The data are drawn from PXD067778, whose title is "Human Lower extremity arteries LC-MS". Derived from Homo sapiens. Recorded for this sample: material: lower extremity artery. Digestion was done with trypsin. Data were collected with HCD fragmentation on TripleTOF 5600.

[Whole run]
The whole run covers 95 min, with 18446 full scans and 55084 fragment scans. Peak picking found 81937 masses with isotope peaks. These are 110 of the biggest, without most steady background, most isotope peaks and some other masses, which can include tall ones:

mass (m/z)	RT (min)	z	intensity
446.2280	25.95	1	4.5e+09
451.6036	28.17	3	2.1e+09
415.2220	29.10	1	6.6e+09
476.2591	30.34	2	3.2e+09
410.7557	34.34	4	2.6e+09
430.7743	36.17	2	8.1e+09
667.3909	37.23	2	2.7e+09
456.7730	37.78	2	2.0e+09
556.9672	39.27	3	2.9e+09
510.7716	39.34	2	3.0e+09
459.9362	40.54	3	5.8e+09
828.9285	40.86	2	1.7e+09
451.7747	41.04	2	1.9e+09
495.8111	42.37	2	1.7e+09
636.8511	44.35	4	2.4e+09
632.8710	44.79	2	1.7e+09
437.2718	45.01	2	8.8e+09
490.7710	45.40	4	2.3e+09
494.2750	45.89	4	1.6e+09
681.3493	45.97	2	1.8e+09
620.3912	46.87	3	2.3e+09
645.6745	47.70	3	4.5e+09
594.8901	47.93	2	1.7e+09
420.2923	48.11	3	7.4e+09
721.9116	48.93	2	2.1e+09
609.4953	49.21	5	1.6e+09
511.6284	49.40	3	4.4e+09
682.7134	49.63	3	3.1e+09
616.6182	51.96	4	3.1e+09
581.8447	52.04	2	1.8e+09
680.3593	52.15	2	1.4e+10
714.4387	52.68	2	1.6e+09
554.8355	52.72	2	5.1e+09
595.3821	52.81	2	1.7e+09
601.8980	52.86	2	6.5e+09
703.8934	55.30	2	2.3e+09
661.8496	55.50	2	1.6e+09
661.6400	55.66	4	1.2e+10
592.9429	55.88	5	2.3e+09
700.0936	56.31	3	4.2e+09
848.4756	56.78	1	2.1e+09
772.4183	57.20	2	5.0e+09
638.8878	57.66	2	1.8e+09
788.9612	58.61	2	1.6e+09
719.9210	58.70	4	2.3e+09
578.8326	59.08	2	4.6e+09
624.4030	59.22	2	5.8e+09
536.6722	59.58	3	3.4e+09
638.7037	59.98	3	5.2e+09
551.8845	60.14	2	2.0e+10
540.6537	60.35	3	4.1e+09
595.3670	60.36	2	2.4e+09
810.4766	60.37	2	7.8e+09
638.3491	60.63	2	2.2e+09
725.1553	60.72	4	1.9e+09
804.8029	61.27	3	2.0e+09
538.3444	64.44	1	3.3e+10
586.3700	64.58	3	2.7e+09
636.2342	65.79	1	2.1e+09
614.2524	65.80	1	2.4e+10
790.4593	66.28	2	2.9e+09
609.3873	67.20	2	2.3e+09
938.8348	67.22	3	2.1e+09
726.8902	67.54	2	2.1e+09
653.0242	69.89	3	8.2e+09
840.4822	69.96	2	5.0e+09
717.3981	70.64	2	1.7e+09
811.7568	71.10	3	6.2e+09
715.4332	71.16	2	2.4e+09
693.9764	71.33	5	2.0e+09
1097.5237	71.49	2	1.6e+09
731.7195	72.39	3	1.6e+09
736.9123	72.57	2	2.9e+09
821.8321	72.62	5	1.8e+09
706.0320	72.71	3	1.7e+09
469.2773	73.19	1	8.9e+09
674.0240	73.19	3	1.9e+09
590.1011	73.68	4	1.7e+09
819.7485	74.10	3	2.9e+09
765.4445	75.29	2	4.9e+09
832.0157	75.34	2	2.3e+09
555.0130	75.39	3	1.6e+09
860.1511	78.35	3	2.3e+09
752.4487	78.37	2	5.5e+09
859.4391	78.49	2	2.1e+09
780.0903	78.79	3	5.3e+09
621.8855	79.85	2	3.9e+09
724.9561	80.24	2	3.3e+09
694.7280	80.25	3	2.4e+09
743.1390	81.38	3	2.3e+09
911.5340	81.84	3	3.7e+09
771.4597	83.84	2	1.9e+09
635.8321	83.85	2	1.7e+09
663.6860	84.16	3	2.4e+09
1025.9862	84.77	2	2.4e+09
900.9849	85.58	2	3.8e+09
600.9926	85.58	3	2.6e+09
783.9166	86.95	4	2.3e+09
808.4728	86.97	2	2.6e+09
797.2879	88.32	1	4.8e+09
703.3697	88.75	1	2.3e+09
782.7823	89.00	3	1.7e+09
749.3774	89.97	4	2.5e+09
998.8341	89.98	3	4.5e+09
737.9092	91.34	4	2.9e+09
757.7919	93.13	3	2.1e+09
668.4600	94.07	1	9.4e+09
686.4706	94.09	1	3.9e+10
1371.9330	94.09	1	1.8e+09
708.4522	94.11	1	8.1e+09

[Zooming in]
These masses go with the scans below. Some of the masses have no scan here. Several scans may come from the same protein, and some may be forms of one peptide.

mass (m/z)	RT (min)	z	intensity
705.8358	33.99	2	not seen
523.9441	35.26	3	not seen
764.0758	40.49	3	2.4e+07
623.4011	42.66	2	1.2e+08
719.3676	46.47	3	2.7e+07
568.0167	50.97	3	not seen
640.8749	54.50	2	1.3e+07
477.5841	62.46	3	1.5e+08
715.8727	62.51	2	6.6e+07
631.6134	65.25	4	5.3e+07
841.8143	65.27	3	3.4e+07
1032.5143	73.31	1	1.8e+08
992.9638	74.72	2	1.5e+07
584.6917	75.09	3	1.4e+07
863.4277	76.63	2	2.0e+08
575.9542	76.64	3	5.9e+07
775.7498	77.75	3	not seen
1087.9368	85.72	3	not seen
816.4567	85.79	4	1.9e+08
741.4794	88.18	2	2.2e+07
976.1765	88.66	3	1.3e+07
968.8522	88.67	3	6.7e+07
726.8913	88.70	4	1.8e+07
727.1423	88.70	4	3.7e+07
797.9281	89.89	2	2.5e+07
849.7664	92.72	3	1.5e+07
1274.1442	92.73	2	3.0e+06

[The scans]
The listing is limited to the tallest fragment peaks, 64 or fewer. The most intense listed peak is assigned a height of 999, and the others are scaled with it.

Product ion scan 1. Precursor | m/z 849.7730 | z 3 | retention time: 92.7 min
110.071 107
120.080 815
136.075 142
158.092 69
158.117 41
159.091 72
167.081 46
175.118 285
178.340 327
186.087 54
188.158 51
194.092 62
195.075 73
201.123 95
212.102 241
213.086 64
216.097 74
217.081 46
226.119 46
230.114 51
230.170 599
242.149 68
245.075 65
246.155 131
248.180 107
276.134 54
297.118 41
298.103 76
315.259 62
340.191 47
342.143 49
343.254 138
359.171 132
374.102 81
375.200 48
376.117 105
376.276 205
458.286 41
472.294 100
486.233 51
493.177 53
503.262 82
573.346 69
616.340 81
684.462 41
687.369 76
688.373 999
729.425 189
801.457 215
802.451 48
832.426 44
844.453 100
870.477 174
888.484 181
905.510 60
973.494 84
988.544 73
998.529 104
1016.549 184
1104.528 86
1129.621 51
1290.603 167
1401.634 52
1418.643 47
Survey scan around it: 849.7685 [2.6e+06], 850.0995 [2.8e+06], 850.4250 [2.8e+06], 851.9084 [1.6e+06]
Call: (tmt)-LETDISQIQGEMEDIIQEAR
Chance of being right: 90%
Annotated peaks: y(1)-NH3 at 158.092; y(1) at 175.118; int(QG) at 186.087; int(IS) at 201.123; int(SQ) at 216.097; int(TD) at 217.081; cleaved tag at 230.170; int(QI) at 242.149; int(ED) at 245.075; y(2) at 246.155; a(1) at 315.259; b(1) at 343.254; y(3) at 375.200; int(MED) at 376.117; b(2) at 472.294; y(4)-NH3 at 486.233; y(4) at 503.262; b(3) at 573.346; y(5) at 616.340; b(4) at 688.373; y(6) at 729.425; b(5) at 801.457; y(7) at 844.453; b(6)-H2O at 870.477; b(6) at 888.484; y(8) at 973.494; a(7) at 988.544; b(7)-H2O at 998.529; b(7) at 1016.549; y(9) at 1104.528; b(8) at 1129.621; y(11) at 1290.603; y(12)-NH3 at 1401.634; y(12) at 1418.643

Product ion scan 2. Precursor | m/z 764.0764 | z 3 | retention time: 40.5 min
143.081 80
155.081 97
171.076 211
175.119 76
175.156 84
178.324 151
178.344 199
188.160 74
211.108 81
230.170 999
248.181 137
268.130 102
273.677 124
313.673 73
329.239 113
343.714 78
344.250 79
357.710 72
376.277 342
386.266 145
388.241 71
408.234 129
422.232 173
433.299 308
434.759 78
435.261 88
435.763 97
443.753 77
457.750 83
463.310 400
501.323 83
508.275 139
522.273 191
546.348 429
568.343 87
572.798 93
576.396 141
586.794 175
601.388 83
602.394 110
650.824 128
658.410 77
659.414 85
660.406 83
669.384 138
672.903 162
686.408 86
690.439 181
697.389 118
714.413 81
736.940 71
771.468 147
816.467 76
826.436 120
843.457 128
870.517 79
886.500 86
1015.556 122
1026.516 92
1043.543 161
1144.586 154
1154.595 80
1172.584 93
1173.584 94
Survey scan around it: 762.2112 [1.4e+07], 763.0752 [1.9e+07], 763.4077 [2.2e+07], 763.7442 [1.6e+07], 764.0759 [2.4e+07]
Call: (tmt)-RQAEEAEEQSNVNLSK(tmt)
Chance of being right: 99%
Annotated peaks: cleaved tag at 230.170; b(4)^2+ at 357.710; y(1) at 376.277; b(5)^2+ at 422.232; b(6)^2+ at 457.750; y(2) at 463.310; b(7)^2+ at 522.273; b(3)-NH3 at 568.343; y(3) at 576.396; b(8)^2+ at 586.794; b(9)^2+ at 650.824; y(4) at 690.439; b(4)-NH3 at 697.389; b(4) at 714.413; b(5)-NH3 at 826.436; b(5) at 843.457; b(7)-NH3 at 1026.516; b(7) at 1043.543; a(8) at 1144.586; b(8) at 1172.584; b(8) isotope at 1173.584

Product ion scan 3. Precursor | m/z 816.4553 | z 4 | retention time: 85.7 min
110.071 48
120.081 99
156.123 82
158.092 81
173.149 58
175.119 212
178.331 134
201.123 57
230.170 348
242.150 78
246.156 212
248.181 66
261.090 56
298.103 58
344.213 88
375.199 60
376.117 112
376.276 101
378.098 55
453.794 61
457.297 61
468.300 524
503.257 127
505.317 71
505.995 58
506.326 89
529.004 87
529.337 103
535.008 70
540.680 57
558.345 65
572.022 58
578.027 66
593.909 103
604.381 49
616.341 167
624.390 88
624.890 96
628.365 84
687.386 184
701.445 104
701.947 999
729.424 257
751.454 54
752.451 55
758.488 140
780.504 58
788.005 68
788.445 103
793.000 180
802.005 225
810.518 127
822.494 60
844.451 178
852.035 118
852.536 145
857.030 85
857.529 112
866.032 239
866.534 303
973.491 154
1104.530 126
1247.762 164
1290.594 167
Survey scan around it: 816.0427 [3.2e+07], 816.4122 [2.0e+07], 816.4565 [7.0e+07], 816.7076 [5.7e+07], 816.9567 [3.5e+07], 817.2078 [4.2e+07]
Call: (tmt)-K(tmt)K(tmt)LETDISQIQGEMEDIIQEAR with an M+1 precursor
Chance of being right: 98%
Annotated peaks: y(1)-NH3 at 158.092; y(1) at 175.119; int(IS) at 201.123; cleaved tag at 230.170; int(QI) at 242.150; y(2) at 246.156; int(EM) at 261.090; y(3) at 375.199; int(MED) at 376.117; b(6)^3+ at 468.300; y(4) at 503.257; b(7)^3+ at 505.995; b(7)^3+ isotope at 506.326; b(8)^3+ at 535.008; b(4)^2+ at 593.909; y(5) at 616.341; b(6)^2+ at 701.947; y(6) at 729.424; b(7)^2+ at 758.488; b(8)-H2O^2+ at 793.000; b(8)^2+ at 802.005; y(7) at 844.451; b(9)-H2O^2+ at 857.030; b(9)-H2O^2+ isotope at 857.529; b(9)^2+ at 866.032; b(9)^2+ isotope at 866.534; y(8) at 973.491; y(9) at 1104.530; y(11) at 1290.594

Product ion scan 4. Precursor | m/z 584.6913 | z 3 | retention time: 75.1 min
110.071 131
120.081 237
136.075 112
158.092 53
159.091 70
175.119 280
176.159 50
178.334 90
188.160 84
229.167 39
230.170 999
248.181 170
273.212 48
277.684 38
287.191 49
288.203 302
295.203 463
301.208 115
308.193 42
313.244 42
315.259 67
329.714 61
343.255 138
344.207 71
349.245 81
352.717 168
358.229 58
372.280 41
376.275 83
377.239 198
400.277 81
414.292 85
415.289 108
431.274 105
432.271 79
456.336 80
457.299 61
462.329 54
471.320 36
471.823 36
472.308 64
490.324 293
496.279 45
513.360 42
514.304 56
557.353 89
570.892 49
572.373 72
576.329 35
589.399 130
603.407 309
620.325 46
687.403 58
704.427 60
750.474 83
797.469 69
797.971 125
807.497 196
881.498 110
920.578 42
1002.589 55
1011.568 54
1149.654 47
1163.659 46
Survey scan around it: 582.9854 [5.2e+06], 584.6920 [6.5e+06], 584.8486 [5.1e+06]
Call: (tmt)-FLLFGIQDGK(tmt)R
Chance of being right: 99%
Annotated peaks: immonium F at 120.081; y(1)-NH3 at 158.092; y(1) at 175.119; cleaved tag at 230.170; y(3)^2+ at 295.203; a(1) at 349.245; y(4)^2+ at 352.717; b(1) at 377.239; int(GK(tmt)) at 415.289; a(2) at 462.329; b(2)-H2O at 472.308; b(2) at 490.324; y(3)-NH3 at 572.373; y(3) at 589.399; b(3) at 603.407; y(4)-NH3 at 687.403; y(4) at 704.427; b(4) at 750.474; b(5) at 807.497; b(6) at 920.578; y(7) at 1002.589; y(8) at 1149.654; b(8) at 1163.659

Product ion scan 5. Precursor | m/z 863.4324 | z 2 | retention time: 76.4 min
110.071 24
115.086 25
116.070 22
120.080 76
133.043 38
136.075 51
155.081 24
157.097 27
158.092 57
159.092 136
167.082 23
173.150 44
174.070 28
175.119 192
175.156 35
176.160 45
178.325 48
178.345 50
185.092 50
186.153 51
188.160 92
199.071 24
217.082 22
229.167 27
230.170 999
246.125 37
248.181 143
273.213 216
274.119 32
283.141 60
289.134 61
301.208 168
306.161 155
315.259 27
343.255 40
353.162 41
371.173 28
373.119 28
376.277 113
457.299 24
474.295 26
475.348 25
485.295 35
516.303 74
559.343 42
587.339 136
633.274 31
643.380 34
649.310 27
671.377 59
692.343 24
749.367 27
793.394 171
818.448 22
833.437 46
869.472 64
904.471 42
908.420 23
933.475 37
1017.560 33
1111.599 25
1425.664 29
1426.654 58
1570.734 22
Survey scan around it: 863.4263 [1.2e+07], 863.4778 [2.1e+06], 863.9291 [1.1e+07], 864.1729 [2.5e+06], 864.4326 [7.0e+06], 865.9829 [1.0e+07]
Call: (tmt)-APSWFDTGLSEMR
Chance of being right: 99%
Annotated peaks: immonium F at 120.080; y(1)-NH3 at 158.092; immonium W at 159.092; y(1) at 175.119; cleaved tag at 230.170; a(1) at 273.213; y(2)-NH3 at 289.134; b(1) at 301.208; y(2) at 306.161; int(PSW-H2O) at 353.162; int(PSW) at 371.173; a(3) at 457.299; b(3) at 485.295; int(PSWFD) at 633.274; a(4) at 643.380; b(4) at 671.377; y(6) at 692.343; y(7) at 793.394; b(5) at 818.448; y(8) at 908.420; b(6) at 933.475; y(12) at 1425.664

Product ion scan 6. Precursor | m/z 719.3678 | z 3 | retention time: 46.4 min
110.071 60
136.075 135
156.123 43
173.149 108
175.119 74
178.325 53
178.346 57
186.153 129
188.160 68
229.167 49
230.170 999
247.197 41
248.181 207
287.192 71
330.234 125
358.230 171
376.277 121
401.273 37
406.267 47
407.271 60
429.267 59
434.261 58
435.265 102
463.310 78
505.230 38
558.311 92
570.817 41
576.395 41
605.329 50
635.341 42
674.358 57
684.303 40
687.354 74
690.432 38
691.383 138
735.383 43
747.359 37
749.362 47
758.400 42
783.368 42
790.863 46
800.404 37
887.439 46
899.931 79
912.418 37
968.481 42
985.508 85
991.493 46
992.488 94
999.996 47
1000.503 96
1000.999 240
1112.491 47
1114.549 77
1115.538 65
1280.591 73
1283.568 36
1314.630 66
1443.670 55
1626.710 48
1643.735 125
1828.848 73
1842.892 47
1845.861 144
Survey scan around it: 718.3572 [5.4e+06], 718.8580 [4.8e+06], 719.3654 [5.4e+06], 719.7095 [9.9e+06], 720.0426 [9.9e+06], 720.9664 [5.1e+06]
Relative to scan 2, the neutral mass is about 134.13 Da lighter. Shared peaks include that scan's y(1), y(2), y(3) and y(4).
Call: (tmt)-QAEEAEEQSNVNLSK(tmt) and a sodium ion in place of a proton (+21.982 Da), position not fixed by the fragments
Chance of being right: 90%
Annotated peaks: cleaved tag at 230.170; a(1) at 330.234; b(1) at 358.230; y(1) at 376.277; a(2) at 401.273; b(2) at 429.267; y(2) at 463.310; b(3) at 558.311; y(3) at 576.395; y(9)^2+ at 635.341; b(4) at 687.354; y(4) at 690.432; y(11)^2+ at 735.383; b(5) at 758.400; b(6) at 887.439; y(14)^2+ at 899.931

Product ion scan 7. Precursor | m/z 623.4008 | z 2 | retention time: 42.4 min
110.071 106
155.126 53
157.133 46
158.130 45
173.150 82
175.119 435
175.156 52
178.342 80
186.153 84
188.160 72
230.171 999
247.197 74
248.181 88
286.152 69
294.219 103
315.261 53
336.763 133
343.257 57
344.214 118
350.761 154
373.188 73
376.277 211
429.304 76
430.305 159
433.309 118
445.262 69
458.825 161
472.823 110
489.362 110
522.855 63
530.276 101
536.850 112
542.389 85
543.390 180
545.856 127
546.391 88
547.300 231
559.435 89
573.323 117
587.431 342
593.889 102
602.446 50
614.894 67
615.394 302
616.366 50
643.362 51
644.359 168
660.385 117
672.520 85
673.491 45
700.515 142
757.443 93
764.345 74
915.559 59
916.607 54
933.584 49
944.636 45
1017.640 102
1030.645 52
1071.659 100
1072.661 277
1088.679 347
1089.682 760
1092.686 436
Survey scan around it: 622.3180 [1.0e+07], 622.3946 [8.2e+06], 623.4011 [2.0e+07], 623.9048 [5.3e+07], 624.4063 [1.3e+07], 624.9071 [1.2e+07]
Call: (tmt)-NTQAILK(tmt)
Chance of being right: 90%
Annotated peaks: cleaved tag at 230.171; b(1) at 344.214; y(1) at 376.277; b(2) at 445.262; y(2) at 489.362; b(3) at 573.323; y(3) at 602.446; p-NH3^2+ at 614.894; a(4) at 616.366; b(4) at 644.359; b(5) at 757.443

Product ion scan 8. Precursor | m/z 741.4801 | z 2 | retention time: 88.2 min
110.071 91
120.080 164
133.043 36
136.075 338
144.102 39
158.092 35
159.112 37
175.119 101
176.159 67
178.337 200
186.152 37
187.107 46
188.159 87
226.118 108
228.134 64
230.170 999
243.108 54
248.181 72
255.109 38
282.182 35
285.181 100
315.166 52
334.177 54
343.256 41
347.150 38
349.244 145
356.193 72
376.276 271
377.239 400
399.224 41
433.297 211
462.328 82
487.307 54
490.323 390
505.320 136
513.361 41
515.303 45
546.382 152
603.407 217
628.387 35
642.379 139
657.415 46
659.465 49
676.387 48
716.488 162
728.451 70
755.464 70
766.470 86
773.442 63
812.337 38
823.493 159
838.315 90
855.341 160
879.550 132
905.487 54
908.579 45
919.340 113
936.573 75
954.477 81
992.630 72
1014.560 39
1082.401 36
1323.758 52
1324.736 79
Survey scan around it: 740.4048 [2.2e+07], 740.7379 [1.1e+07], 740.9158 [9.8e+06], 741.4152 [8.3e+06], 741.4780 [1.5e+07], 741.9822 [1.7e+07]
Call: (tmt)-FLLYGLLGK(tmt)
Chance of being right: 99%
Annotated peaks: immonium F at 120.080; immonium Y at 136.075; cleaved tag at 230.170; int(LYG) at 334.177; a(1) at 349.244; y(1) at 376.276; b(1) at 377.239; y(2) at 433.297; a(2) at 462.328; b(2) at 490.323; y(3) at 546.382; b(3) at 603.407; y(4) at 659.465; y(5) at 716.488; b(4) at 766.470; b(5) at 823.493; y(6) at 879.550; a(6) at 908.579; b(6) at 936.573; y(7) at 992.630

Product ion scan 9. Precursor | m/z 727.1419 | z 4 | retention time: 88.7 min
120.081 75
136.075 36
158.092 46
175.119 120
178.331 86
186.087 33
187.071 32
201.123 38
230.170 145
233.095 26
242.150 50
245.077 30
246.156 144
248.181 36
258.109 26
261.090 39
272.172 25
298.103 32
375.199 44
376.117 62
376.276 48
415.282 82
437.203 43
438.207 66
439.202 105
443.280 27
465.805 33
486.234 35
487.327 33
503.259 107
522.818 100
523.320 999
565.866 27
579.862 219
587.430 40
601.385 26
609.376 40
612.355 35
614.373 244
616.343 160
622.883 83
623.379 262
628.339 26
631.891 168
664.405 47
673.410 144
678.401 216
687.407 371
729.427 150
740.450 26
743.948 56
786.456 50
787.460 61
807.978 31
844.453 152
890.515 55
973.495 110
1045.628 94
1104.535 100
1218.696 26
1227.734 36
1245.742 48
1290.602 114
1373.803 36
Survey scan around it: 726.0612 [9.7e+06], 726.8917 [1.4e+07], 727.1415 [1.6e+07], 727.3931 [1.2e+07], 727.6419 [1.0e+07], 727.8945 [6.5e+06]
Call: (tmt)-K(tmt)LETDISQIQGEMEDIIQEAR with an M+1 precursor
Chance of being right: 99%
Annotated peaks: y(1)-NH3 at 158.092; y(1) at 175.119; int(QG) at 186.087; int(GE) at 187.071; int(IS) at 201.123; cleaved tag at 230.170; int(EM-CO) at 233.095; int(QI) at 242.150; int(ED) at 245.077; y(2) at 246.156; int(QE) at 258.109; int(EM) at 261.090; y(3) at 375.199; int(MED) at 376.117; b(3)^2+ at 415.282; b(4)^2+ at 465.805; y(4)-NH3 at 486.234; y(4) at 503.259; b(5)^2+ at 523.320; b(6)^2+ at 579.862; b(1) at 587.430; b(7)-H2O^2+ at 614.373; y(5) at 616.343; b(7)^2+ at 623.379; b(8)-H2O^2+ at 678.401; b(8)^2+ at 687.407; y(6) at 729.427; b(9)^2+ at 743.948; b(10)^2+ at 807.978; y(7) at 844.453; y(8) at 973.495; b(5) at 1045.628; y(9) at 1104.535; b(7)-H2O at 1227.734; b(7) at 1245.742; y(11) at 1290.602; b(8) at 1373.803

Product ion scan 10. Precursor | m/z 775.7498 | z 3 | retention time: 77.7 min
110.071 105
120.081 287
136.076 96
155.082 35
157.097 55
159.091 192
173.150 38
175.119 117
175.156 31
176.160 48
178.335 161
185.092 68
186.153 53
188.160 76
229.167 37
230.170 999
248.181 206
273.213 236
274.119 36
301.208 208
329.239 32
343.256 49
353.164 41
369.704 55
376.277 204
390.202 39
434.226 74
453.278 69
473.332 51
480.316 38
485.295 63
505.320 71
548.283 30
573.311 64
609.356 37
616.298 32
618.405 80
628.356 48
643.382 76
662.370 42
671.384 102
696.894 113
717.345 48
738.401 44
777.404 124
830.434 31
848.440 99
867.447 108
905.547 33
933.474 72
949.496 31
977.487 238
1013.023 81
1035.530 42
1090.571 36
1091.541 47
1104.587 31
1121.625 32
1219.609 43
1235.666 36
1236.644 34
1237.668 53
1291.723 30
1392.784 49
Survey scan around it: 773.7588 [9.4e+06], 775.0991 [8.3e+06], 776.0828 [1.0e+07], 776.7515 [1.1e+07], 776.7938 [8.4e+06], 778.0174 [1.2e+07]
Against scan 5, this peptide measures about 599.38 Da heavier. Shared peaks include scan 5's b(1), b(3) and b(6). Moved by the same mass: scan 5's y(2) to 905.547 (y(5) here), y(6) to 1291.723 (y(9) here), y(7) to 1392.784 (y(10) here).
Call: (tmt)-APSWFDTGLSEMRLEK(tmt)
Chance of being right: 99%
Annotated peaks: immonium F at 120.081; immonium W at 159.091; cleaved tag at 230.170; a(1) at 273.213; b(1) at 301.208; y(1) at 376.277; y(5)^2+ at 453.278; b(3) at 485.295; y(2) at 505.320; y(3) at 618.405; y(10)^2+ at 696.894; y(5) at 905.547; b(6) at 933.474; y(15)^2+ at 1013.023; b(8) at 1091.541; y(7)-NH3 at 1104.587; y(7) at 1121.625; y(9) at 1291.723; y(10) at 1392.784

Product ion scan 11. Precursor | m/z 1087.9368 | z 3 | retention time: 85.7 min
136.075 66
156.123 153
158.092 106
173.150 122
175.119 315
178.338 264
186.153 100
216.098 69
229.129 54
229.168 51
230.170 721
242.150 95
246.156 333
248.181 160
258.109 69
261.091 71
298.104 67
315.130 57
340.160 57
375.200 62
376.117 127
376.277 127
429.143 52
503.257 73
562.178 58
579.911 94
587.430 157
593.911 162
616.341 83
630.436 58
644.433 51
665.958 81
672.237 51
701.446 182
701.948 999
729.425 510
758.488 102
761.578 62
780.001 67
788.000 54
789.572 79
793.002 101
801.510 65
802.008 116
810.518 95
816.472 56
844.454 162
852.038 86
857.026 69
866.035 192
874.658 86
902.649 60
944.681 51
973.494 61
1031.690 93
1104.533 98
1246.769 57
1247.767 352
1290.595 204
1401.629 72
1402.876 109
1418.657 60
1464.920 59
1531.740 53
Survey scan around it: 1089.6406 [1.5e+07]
Against scan 1, the neutral mass is about 714.49 Da heavier. Shared peaks include scan 1's y(4), y(5), y(6), y(7), y(8), y(9), y(11) and y(12). Shifted by that mass: that scan's b(4) to 1402.876 (b(6) here).
Call: (tmt)-K(tmt)K(tmt)LETDISQIQGEMEDIIQEAR
Chance of being right: 99%
Annotated peaks: y(1)-NH3 at 158.092; y(1) at 175.119; int(SQ) at 216.098; y(2)-NH3 at 229.129; cleaved tag at 230.170; int(QI) at 242.150; y(2) at 246.156; int(QE) at 258.109; int(EM) at 261.091; int(QGE) at 315.130; y(3) at 375.200; int(MED) at 376.117; y(4) at 503.257; b(1) at 587.430; b(4)^2+ at 593.911; y(5) at 616.341; b(5)^2+ at 644.433; b(6)^2+ at 701.948; y(6) at 729.425; b(7)^2+ at 758.488; b(8)-H2O^2+ at 793.002; b(8)^2+ at 802.008; y(7) at 844.454; b(9)-H2O^2+ at 857.026; b(9)^2+ at 866.035; b(2) at 944.681; y(8) at 973.494; y(9) at 1104.533; y(11) at 1290.595; y(12)-NH3 at 1401.629; b(6) at 1402.876; y(12) at 1418.657; y(13) at 1531.740

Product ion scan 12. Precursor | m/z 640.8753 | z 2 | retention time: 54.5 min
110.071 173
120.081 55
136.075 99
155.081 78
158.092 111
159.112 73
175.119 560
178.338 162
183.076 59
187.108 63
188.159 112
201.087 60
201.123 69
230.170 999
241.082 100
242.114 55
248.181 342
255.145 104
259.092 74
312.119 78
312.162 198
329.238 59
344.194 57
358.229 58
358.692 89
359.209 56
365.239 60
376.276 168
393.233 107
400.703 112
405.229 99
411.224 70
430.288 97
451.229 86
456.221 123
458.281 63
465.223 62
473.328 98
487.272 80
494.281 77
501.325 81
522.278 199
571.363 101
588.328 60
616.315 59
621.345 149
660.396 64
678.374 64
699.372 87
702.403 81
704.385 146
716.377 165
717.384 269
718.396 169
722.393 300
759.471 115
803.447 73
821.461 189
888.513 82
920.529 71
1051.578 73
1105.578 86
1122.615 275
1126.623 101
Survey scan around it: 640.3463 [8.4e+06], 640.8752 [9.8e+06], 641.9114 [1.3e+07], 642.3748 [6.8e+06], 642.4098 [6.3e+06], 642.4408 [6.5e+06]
Call: (tmt)-YEVTVVSVR
Chance of being right: 99%
Annotated peaks: immonium Y at 136.075; y(1)-NH3 at 158.092; y(1) at 175.119; cleaved tag at 230.170; y(3)-NH3 at 344.194; a(1) at 365.239; b(1) at 393.233; a(2) at 494.281; b(2) at 522.278; b(3) at 621.345; b(4)-H2O at 704.385; b(4) at 722.393; y(7) at 759.471; b(5)-H2O at 803.447; b(5) at 821.461; y(8) at 888.513; b(6) at 920.529

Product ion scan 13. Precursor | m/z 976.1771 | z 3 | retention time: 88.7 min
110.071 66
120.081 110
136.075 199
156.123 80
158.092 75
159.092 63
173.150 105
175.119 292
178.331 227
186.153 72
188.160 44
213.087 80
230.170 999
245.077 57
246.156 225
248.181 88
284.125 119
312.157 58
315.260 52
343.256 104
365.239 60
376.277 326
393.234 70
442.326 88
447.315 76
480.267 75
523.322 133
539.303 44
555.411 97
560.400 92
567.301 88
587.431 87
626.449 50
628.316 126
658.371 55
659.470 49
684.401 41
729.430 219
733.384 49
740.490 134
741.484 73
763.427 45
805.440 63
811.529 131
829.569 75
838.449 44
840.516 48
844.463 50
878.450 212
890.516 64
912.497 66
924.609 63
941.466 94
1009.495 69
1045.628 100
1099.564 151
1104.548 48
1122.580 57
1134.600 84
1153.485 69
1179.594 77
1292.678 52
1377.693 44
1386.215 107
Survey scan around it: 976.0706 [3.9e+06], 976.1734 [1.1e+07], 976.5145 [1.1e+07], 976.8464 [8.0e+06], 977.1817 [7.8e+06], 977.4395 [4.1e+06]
Call: (tmt)-K(tmt)LETDISQIQGEMEDIIQEAR + a sodium ion in place of a proton (+21.982 Da) (site open)
Chance of being right: 40%
Annotated peaks: y(1)-NH3 at 158.092; y(1) at 175.119; cleaved tag at 230.170; y(2) at 246.156; b(5)^2+ at 523.322; b(1) at 587.431; y(6) at 729.430; b(3)-H2O at 811.529; b(3) at 829.569; y(7) at 844.463; y(16)^2+ at 941.466; b(5) at 1045.628; b(15)^2+ at 1099.564; y(9) at 1104.548

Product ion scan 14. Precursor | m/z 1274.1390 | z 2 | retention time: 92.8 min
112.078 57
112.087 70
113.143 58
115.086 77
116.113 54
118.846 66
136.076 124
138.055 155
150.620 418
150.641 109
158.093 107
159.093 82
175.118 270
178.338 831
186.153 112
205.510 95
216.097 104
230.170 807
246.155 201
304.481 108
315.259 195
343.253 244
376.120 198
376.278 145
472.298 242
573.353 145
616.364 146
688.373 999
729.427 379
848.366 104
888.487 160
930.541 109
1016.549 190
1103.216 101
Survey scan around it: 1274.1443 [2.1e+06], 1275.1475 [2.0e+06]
The same neutral mass as scan 1, at another charge and at about the same time. Recurring here: that scan's b(2), b(3), b(4), b(6), b(7), y(1), y(2) and y(6).
Call: (tmt)-LETDISQIQGEMEDIIQEAR
Chance of being right: 90%
Annotated peaks: immonium R-NH3 at 112.087; y(1)-NH3 at 158.093; y(1) at 175.118; int(SQ) at 216.097; cleaved tag at 230.170; y(2) at 246.155; a(1) at 315.259; b(1) at 343.253; int(MED) at 376.120; b(2) at 472.298; b(3) at 573.353; b(4) at 688.373; y(6) at 729.427; b(6) at 888.487; b(7) at 1016.549

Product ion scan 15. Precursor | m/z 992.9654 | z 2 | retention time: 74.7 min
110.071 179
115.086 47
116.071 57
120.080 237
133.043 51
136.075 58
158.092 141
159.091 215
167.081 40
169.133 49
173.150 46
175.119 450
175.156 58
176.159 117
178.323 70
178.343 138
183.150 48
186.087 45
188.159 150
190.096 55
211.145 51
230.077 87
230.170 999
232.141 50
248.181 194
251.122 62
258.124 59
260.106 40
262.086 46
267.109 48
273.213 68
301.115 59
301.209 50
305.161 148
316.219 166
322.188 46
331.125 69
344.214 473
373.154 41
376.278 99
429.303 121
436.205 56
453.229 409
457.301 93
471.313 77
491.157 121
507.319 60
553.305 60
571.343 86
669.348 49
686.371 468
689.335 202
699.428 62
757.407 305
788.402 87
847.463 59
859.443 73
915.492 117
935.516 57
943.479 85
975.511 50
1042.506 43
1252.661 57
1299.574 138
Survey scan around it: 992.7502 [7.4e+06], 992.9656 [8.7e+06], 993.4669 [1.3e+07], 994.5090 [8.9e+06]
Call: (tmt)-NINDAWVC(cam)TNDMFR
Chance of being right: 99%
Annotated peaks: immonium F at 120.080; immonium C(cam) at 133.043; y(1)-NH3 at 158.092; immonium W at 159.091; y(1) at 175.119; int(ND) at 230.077; cleaved tag at 230.170; int(AW) at 258.124; int(VC(cam)) at 260.106; int(C(cam)T) at 262.086; int(NDA) at 301.115; y(2)-NH3 at 305.161; a(1) at 316.219; y(2) at 322.188; int(TND) at 331.125; b(1) at 344.214; int(DAW) at 373.154; a(2) at 429.303; y(3)-NH3 at 436.205; y(3) at 453.229; b(2) at 457.301; int(C(cam)TND) at 491.157; b(3) at 571.343; b(4)-NH3 at 669.348; b(4) at 686.371; b(5) at 757.407; a(6) at 915.492; b(6) at 943.479; y(10) at 1299.574

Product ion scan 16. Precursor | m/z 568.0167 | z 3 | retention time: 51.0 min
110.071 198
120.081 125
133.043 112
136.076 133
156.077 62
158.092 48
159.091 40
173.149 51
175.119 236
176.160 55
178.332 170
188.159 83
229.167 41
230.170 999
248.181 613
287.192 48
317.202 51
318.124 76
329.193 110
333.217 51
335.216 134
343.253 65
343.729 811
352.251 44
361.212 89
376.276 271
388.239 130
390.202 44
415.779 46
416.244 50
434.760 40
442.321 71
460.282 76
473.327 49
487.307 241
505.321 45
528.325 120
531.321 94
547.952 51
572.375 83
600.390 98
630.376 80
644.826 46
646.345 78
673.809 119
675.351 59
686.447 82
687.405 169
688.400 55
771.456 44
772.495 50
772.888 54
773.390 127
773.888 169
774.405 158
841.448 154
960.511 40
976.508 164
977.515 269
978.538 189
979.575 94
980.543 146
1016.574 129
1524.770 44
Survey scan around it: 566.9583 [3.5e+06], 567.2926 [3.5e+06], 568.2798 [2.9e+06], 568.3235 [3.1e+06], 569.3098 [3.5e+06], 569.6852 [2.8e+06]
Call: (tmt)-SAVITSLDPGRK(tmt)
Chance of being right: 55%
Annotated peaks: cleaved tag at 230.170; b(1) at 317.202; y(4)-NH3^2+ at 335.216; y(4)^2+ at 343.729; y(1) at 376.276; b(2) at 388.239; b(3) at 487.307; y(3)-NH3 at 572.375; b(4) at 600.390; y(4) at 686.447; b(8) at 1016.574

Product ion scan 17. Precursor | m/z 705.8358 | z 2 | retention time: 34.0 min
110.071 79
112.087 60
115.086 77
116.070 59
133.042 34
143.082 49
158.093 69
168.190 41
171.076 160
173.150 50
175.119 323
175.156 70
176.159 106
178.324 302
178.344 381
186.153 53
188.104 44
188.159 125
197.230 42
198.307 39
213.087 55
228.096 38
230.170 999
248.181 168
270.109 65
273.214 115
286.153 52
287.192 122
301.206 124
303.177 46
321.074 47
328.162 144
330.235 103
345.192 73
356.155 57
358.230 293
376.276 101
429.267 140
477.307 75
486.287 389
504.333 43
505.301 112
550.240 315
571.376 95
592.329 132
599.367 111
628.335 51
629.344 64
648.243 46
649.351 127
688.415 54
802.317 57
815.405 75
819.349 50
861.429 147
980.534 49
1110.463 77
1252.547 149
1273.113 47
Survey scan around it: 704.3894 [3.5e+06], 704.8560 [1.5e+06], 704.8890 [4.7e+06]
Call: (tmt)-AGFSGPDC(cam)SQR
Chance of being right: 99%
Annotated peaks: immonium R-NH3 at 112.087; immonium C(cam) at 133.042; y(1)-NH3 at 158.093; y(1) at 175.119; cleaved tag at 230.170; int(GPD) at 270.109; a(1) at 273.214; y(2)-NH3 at 286.153; b(1) at 301.206; y(2) at 303.177; a(2) at 330.235; b(2) at 358.230; a(3) at 477.307; b(3) at 505.301; y(4) at 550.240; b(4) at 592.329; y(5)-NH3 at 648.243; b(5) at 649.351; y(7)-NH3 at 802.317; y(7) at 819.349; b(7) at 861.429; y(10) at 1110.463

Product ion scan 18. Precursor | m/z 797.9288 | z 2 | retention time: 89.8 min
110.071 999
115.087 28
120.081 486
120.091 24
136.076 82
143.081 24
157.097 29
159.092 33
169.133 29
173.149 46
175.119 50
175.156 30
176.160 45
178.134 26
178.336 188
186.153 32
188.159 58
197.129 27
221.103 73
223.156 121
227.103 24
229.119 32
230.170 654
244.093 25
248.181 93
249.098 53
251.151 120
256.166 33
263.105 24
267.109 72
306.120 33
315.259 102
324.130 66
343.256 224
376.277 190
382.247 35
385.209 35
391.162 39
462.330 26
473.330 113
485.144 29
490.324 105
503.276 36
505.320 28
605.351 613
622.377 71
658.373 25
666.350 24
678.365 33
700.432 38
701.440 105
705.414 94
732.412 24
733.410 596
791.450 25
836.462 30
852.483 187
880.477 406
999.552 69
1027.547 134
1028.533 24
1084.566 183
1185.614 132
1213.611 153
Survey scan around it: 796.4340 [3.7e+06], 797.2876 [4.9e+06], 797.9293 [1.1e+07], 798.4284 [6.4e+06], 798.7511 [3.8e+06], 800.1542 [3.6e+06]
Call: (tmt)-LFDQFFGEHLL
Chance of being right: 99%
Annotated peaks: immonium H at 110.071; immonium F at 120.081; int(HL-CO) at 223.156; cleaved tag at 230.170; int(DQ) at 244.093; int(EH-H2O) at 249.098; int(HL) at 251.151; int(FD) at 263.105; int(EH) at 267.109; int(GEH-H2O) at 306.120; a(1) at 315.259; int(GEH) at 324.130; b(1) at 343.256; y(3) at 382.247; int(FDQ) at 391.162; a(2) at 462.330; b(2) at 490.324; b(3) at 605.351; a(4) at 705.414; b(4) at 733.410; a(5) at 852.483; b(5) at 880.477; a(6) at 999.552; b(6) at 1027.547; b(7) at 1084.566; a(8) at 1185.614; b(8) at 1213.611

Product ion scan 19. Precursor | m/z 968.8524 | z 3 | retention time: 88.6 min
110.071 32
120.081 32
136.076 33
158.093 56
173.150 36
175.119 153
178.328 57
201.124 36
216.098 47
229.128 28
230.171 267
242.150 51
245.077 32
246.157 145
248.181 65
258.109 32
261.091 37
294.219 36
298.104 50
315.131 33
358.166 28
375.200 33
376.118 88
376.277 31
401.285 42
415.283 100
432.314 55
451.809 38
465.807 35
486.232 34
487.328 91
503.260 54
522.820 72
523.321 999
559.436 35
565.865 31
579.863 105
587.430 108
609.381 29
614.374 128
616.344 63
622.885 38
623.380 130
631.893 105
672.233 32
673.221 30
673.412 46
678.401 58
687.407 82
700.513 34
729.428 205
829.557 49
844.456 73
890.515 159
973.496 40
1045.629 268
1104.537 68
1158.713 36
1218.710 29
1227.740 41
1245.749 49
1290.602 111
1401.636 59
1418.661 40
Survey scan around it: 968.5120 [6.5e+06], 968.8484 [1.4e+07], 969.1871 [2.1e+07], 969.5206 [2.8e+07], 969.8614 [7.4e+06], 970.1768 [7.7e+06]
Compared with scan 1, this peptide measures about 357.24 Da heavier. Shared peaks include scan 1's y(4), y(5), y(6), y(7), y(8), y(9), y(11) and y(12). Moved by the same mass: that scan's b(4) to 1045.629 (b(5) here), b(5) to 1158.713 (b(6) here), b(6) to 1245.749 (b(7) here).
Call: (tmt)-K(tmt)LETDISQIQGEMEDIIQEAR
Chance of being right: 99%
Annotated peaks: y(1)-NH3 at 158.093; y(1) at 175.119; int(IS) at 201.124; int(SQ) at 216.098; y(2)-NH3 at 229.128; cleaved tag at 230.171; int(QI) at 242.150; int(ED) at 245.077; y(2) at 246.157; int(QE) at 258.109; int(EM) at 261.091; b(1)^2+ at 294.219; int(QGE) at 315.131; y(3) at 375.200; int(MED) at 376.118; b(3)^2+ at 415.283; b(4)^2+ at 465.807; y(4)-NH3 at 486.232; y(4) at 503.260; b(5)^2+ at 523.321; a(1) at 559.436; b(6)^2+ at 579.863; b(1) at 587.430; b(7)-H2O^2+ at 614.374; y(5) at 616.344; b(7)^2+ at 623.380; b(8)-H2O^2+ at 678.401; b(8)^2+ at 687.407; b(2) at 700.513; y(6) at 729.428; b(3) at 829.557; y(7) at 844.456; y(8) at 973.496; b(5) at 1045.629; y(9) at 1104.537; b(6) at 1158.713; b(7)-H2O at 1227.740; b(7) at 1245.749; y(11) at 1290.602; y(12)-NH3 at 1401.636; y(12) at 1418.661

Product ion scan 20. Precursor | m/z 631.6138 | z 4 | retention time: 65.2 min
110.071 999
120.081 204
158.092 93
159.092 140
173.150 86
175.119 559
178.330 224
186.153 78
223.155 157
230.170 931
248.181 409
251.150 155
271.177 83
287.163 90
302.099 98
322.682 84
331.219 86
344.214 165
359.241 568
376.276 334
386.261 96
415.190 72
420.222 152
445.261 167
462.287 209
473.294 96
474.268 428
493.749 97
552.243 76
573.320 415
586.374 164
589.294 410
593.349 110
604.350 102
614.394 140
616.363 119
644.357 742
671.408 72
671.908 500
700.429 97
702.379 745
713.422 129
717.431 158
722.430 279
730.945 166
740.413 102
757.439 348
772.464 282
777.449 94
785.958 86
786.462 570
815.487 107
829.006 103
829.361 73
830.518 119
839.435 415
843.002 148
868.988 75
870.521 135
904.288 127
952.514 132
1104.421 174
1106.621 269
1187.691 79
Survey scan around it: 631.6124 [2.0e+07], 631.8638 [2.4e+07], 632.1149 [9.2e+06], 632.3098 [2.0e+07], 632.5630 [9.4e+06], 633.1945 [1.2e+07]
Against scan 7, the neutral mass is about 1277.64 Da heavier. The peaks in common include that scan's b(1), b(2), b(3), b(4) and b(5).
Call: (tmt)-NTQAILK(tmt)DTQLHLDDALR
Chance of being right: 99%
Annotated peaks: immonium H at 110.071; y(1)-NH3 at 158.092; y(1) at 175.119; int(LH-CO) at 223.155; cleaved tag at 230.170; int(LH) at 251.150; y(2)-NH3 at 271.177; int(DDA) at 302.099; b(1) at 344.214; y(3) at 359.241; y(7)^2+ at 420.222; b(2) at 445.261; int(K(tmt)D) at 473.294; y(4) at 474.268; b(3) at 573.320; int(LK(tmt)D) at 586.374; y(5) at 589.294; b(7)^2+ at 614.394; a(4) at 616.363; b(4) at 644.357; b(8)^2+ at 671.908; y(6) at 702.379; b(9)-H2O^2+ at 713.422; b(9)^2+ at 722.430; b(5)-NH3 at 740.413; b(5) at 757.439; b(10)-H2O^2+ at 777.449; b(10)^2+ at 786.462; y(7) at 839.435; b(11)^2+ at 843.002; b(6) at 870.521; y(8) at 952.514

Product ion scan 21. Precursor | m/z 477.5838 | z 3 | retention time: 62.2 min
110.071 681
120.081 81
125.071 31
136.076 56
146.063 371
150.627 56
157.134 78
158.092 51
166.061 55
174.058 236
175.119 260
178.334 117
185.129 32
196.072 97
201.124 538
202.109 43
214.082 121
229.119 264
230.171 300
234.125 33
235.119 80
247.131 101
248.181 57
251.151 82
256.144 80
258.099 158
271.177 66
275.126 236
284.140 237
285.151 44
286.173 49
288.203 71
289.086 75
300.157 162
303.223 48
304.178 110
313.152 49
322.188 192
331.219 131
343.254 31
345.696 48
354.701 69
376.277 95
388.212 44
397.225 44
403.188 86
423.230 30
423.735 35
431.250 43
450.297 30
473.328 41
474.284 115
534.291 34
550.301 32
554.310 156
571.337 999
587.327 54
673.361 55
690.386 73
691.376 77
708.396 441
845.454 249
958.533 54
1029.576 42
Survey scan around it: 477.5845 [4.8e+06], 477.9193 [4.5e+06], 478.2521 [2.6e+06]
Call: (ac)-MDIAIHHPWIR
Chance of being right: 99%
Annotated peaks: immonium H at 110.071; a(1) at 146.063; int(IA-CO) at 157.134; y(1)-NH3 at 158.092; b(1) at 174.058; y(1) at 175.119; int(IA) at 185.129; int(DI-CO) at 201.124; int(DI) at 229.119; int(HP) at 235.119; int(HH-CO) at 247.131; int(IH) at 251.151; int(PW-CO) at 256.144; y(2)-NH3 at 271.177; int(HH) at 275.126; int(PW) at 284.140; y(4)^2+ at 286.173; y(2) at 288.203; b(2) at 289.086; int(DIA) at 300.157; int(AIH) at 322.188; y(5)^2+ at 354.701; int(IHH) at 388.212; int(PWI) at 397.225; y(6)^2+ at 423.230; y(3) at 474.284; y(4)-NH3 at 554.310; y(4) at 571.337; y(5) at 708.396; y(6) at 845.454; y(7) at 958.533; y(8) at 1029.576

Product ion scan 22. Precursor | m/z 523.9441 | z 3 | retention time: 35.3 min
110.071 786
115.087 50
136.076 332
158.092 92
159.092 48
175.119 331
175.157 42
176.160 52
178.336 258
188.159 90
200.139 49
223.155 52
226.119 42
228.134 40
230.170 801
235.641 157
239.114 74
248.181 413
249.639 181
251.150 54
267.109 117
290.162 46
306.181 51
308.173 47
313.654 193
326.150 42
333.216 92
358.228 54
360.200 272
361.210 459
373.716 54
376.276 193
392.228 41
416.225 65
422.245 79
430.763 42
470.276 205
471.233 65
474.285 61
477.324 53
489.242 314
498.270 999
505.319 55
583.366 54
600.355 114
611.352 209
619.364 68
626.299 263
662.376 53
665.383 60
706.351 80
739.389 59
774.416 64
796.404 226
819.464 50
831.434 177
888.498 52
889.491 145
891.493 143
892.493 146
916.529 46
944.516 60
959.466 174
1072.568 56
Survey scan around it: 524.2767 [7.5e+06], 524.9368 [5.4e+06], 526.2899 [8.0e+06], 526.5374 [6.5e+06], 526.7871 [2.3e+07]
Call: (tmt)-MHLYGLHEGQR
Chance of being right: 99%
Annotated peaks: immonium H at 110.071; immonium Y at 136.076; y(1)-NH3 at 158.092; y(1) at 175.119; int(HL-CO) at 223.155; cleaved tag at 230.170; int(HE-CO) at 239.114; b(2)^2+ at 249.639; int(HL) at 251.150; int(HE) at 267.109; b(3)^2+ at 306.181; int(GLH) at 308.173; y(5)^2+ at 313.654; a(1) at 333.216; y(3) at 360.200; b(1) at 361.210; b(5)^2+ at 416.225; a(2) at 470.276; y(4)-H2O at 471.233; y(4) at 489.242; b(2) at 498.270; a(3) at 583.366; b(3) at 611.352; y(5) at 626.299; y(6) at 739.389; b(4) at 774.416; y(7) at 796.404; b(5) at 831.434; a(6) at 916.529; b(6) at 944.516; y(8) at 959.466

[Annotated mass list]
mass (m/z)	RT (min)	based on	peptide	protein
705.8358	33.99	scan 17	(tmt)-AGFSGPDC(cam)SQR	TNXB
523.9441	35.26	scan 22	(tmt)-MHLYGLHEGQR	TNXB
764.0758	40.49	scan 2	(tmt)-RQAEEAEEQSNVNLSK(tmt)	MYH1
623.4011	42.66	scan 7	(tmt)-NTQAILK(tmt)	MYH1
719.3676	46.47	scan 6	(tmt)-QAEEAEEQSNVNLSK(tmt) plus a sodium ion in place of a proton (+21.982 Da), site not determined	MYH1
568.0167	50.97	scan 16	(tmt)-SAVITSLDPGRK(tmt) (uncertain)	TNXB, if the peptide is right
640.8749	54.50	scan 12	(tmt)-YEVTVVSVR	TNXB
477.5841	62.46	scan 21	(ac)-MDIAIHHPWIR	CRYAB
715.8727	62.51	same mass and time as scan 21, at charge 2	(ac)-MDIAIHHPWIR	CRYAB
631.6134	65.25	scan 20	(tmt)-NTQAILK(tmt)DTQLHLDDALR	MYH1
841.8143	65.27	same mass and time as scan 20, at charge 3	(tmt)-NTQAILK(tmt)DTQLHLDDALR	MYH1
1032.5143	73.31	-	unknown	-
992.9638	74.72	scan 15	(tmt)-NINDAWVC(cam)TNDMFR	NUTF2
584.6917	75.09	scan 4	(tmt)-FLLFGIQDGK(tmt)R	TNXB
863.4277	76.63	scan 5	(tmt)-APSWFDTGLSEMR	CRYAB
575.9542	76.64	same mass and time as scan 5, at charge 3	(tmt)-APSWFDTGLSEMR	CRYAB
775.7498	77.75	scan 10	(tmt)-APSWFDTGLSEMRLEK(tmt)	CRYAB
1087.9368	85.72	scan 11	(tmt)-K(tmt)K(tmt)LETDISQIQGEMEDIIQEAR	MYH1
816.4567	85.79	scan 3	(tmt)-K(tmt)K(tmt)LETDISQIQGEMEDIIQEAR with an M+1 precursor	MYH1
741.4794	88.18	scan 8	(tmt)-FLLYGLLGK(tmt)	TNXB
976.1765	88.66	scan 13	(tmt)-K(tmt)LETDISQIQGEMEDIIQEAR, carrying a sodium ion in place of a proton (+21.982 Da) at an undetermined site (only a guess)	MYH1, if the peptide is right
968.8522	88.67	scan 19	(tmt)-K(tmt)LETDISQIQGEMEDIIQEAR	MYH1
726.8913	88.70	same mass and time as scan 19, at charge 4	(tmt)-K(tmt)LETDISQIQGEMEDIIQEAR	MYH1
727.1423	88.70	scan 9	(tmt)-K(tmt)LETDISQIQGEMEDIIQEAR with an M+1 precursor	MYH1
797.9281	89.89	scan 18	(tmt)-LFDQFFGEHLL	CRYAB
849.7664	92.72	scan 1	(tmt)-LETDISQIQGEMEDIIQEAR	MYH1
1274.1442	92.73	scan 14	(tmt)-LETDISQIQGEMEDIIQEAR	MYH1

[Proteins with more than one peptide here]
- Scans 1, 2, 3, 6, 7, 9, 11, 14, 19 and 20: 7 peptides of Myosin-1 (MYH1, P12882). These scans cover residues 1649-1666, 1732-1753 and 1884-1899 of its 1939 residues. Scan 13 may belong here too.
- Scans 4, 8, 12, 17 and 22: 5 peptides of Tenascin-X (TNXB, P22105). These scans cover residues 237-247, 1438-1448, 1643-1653, 1739-1747 and 3821-3829 of its 4244 residues. Scan 16 may belong here too.
- Scans 5, 10, 18 and 21: 4 peptides of Alpha-crystallin B chain (CRYAB, P02511). These scans cover residues 1-11, 23-33 and 57-72 of its 175 residues.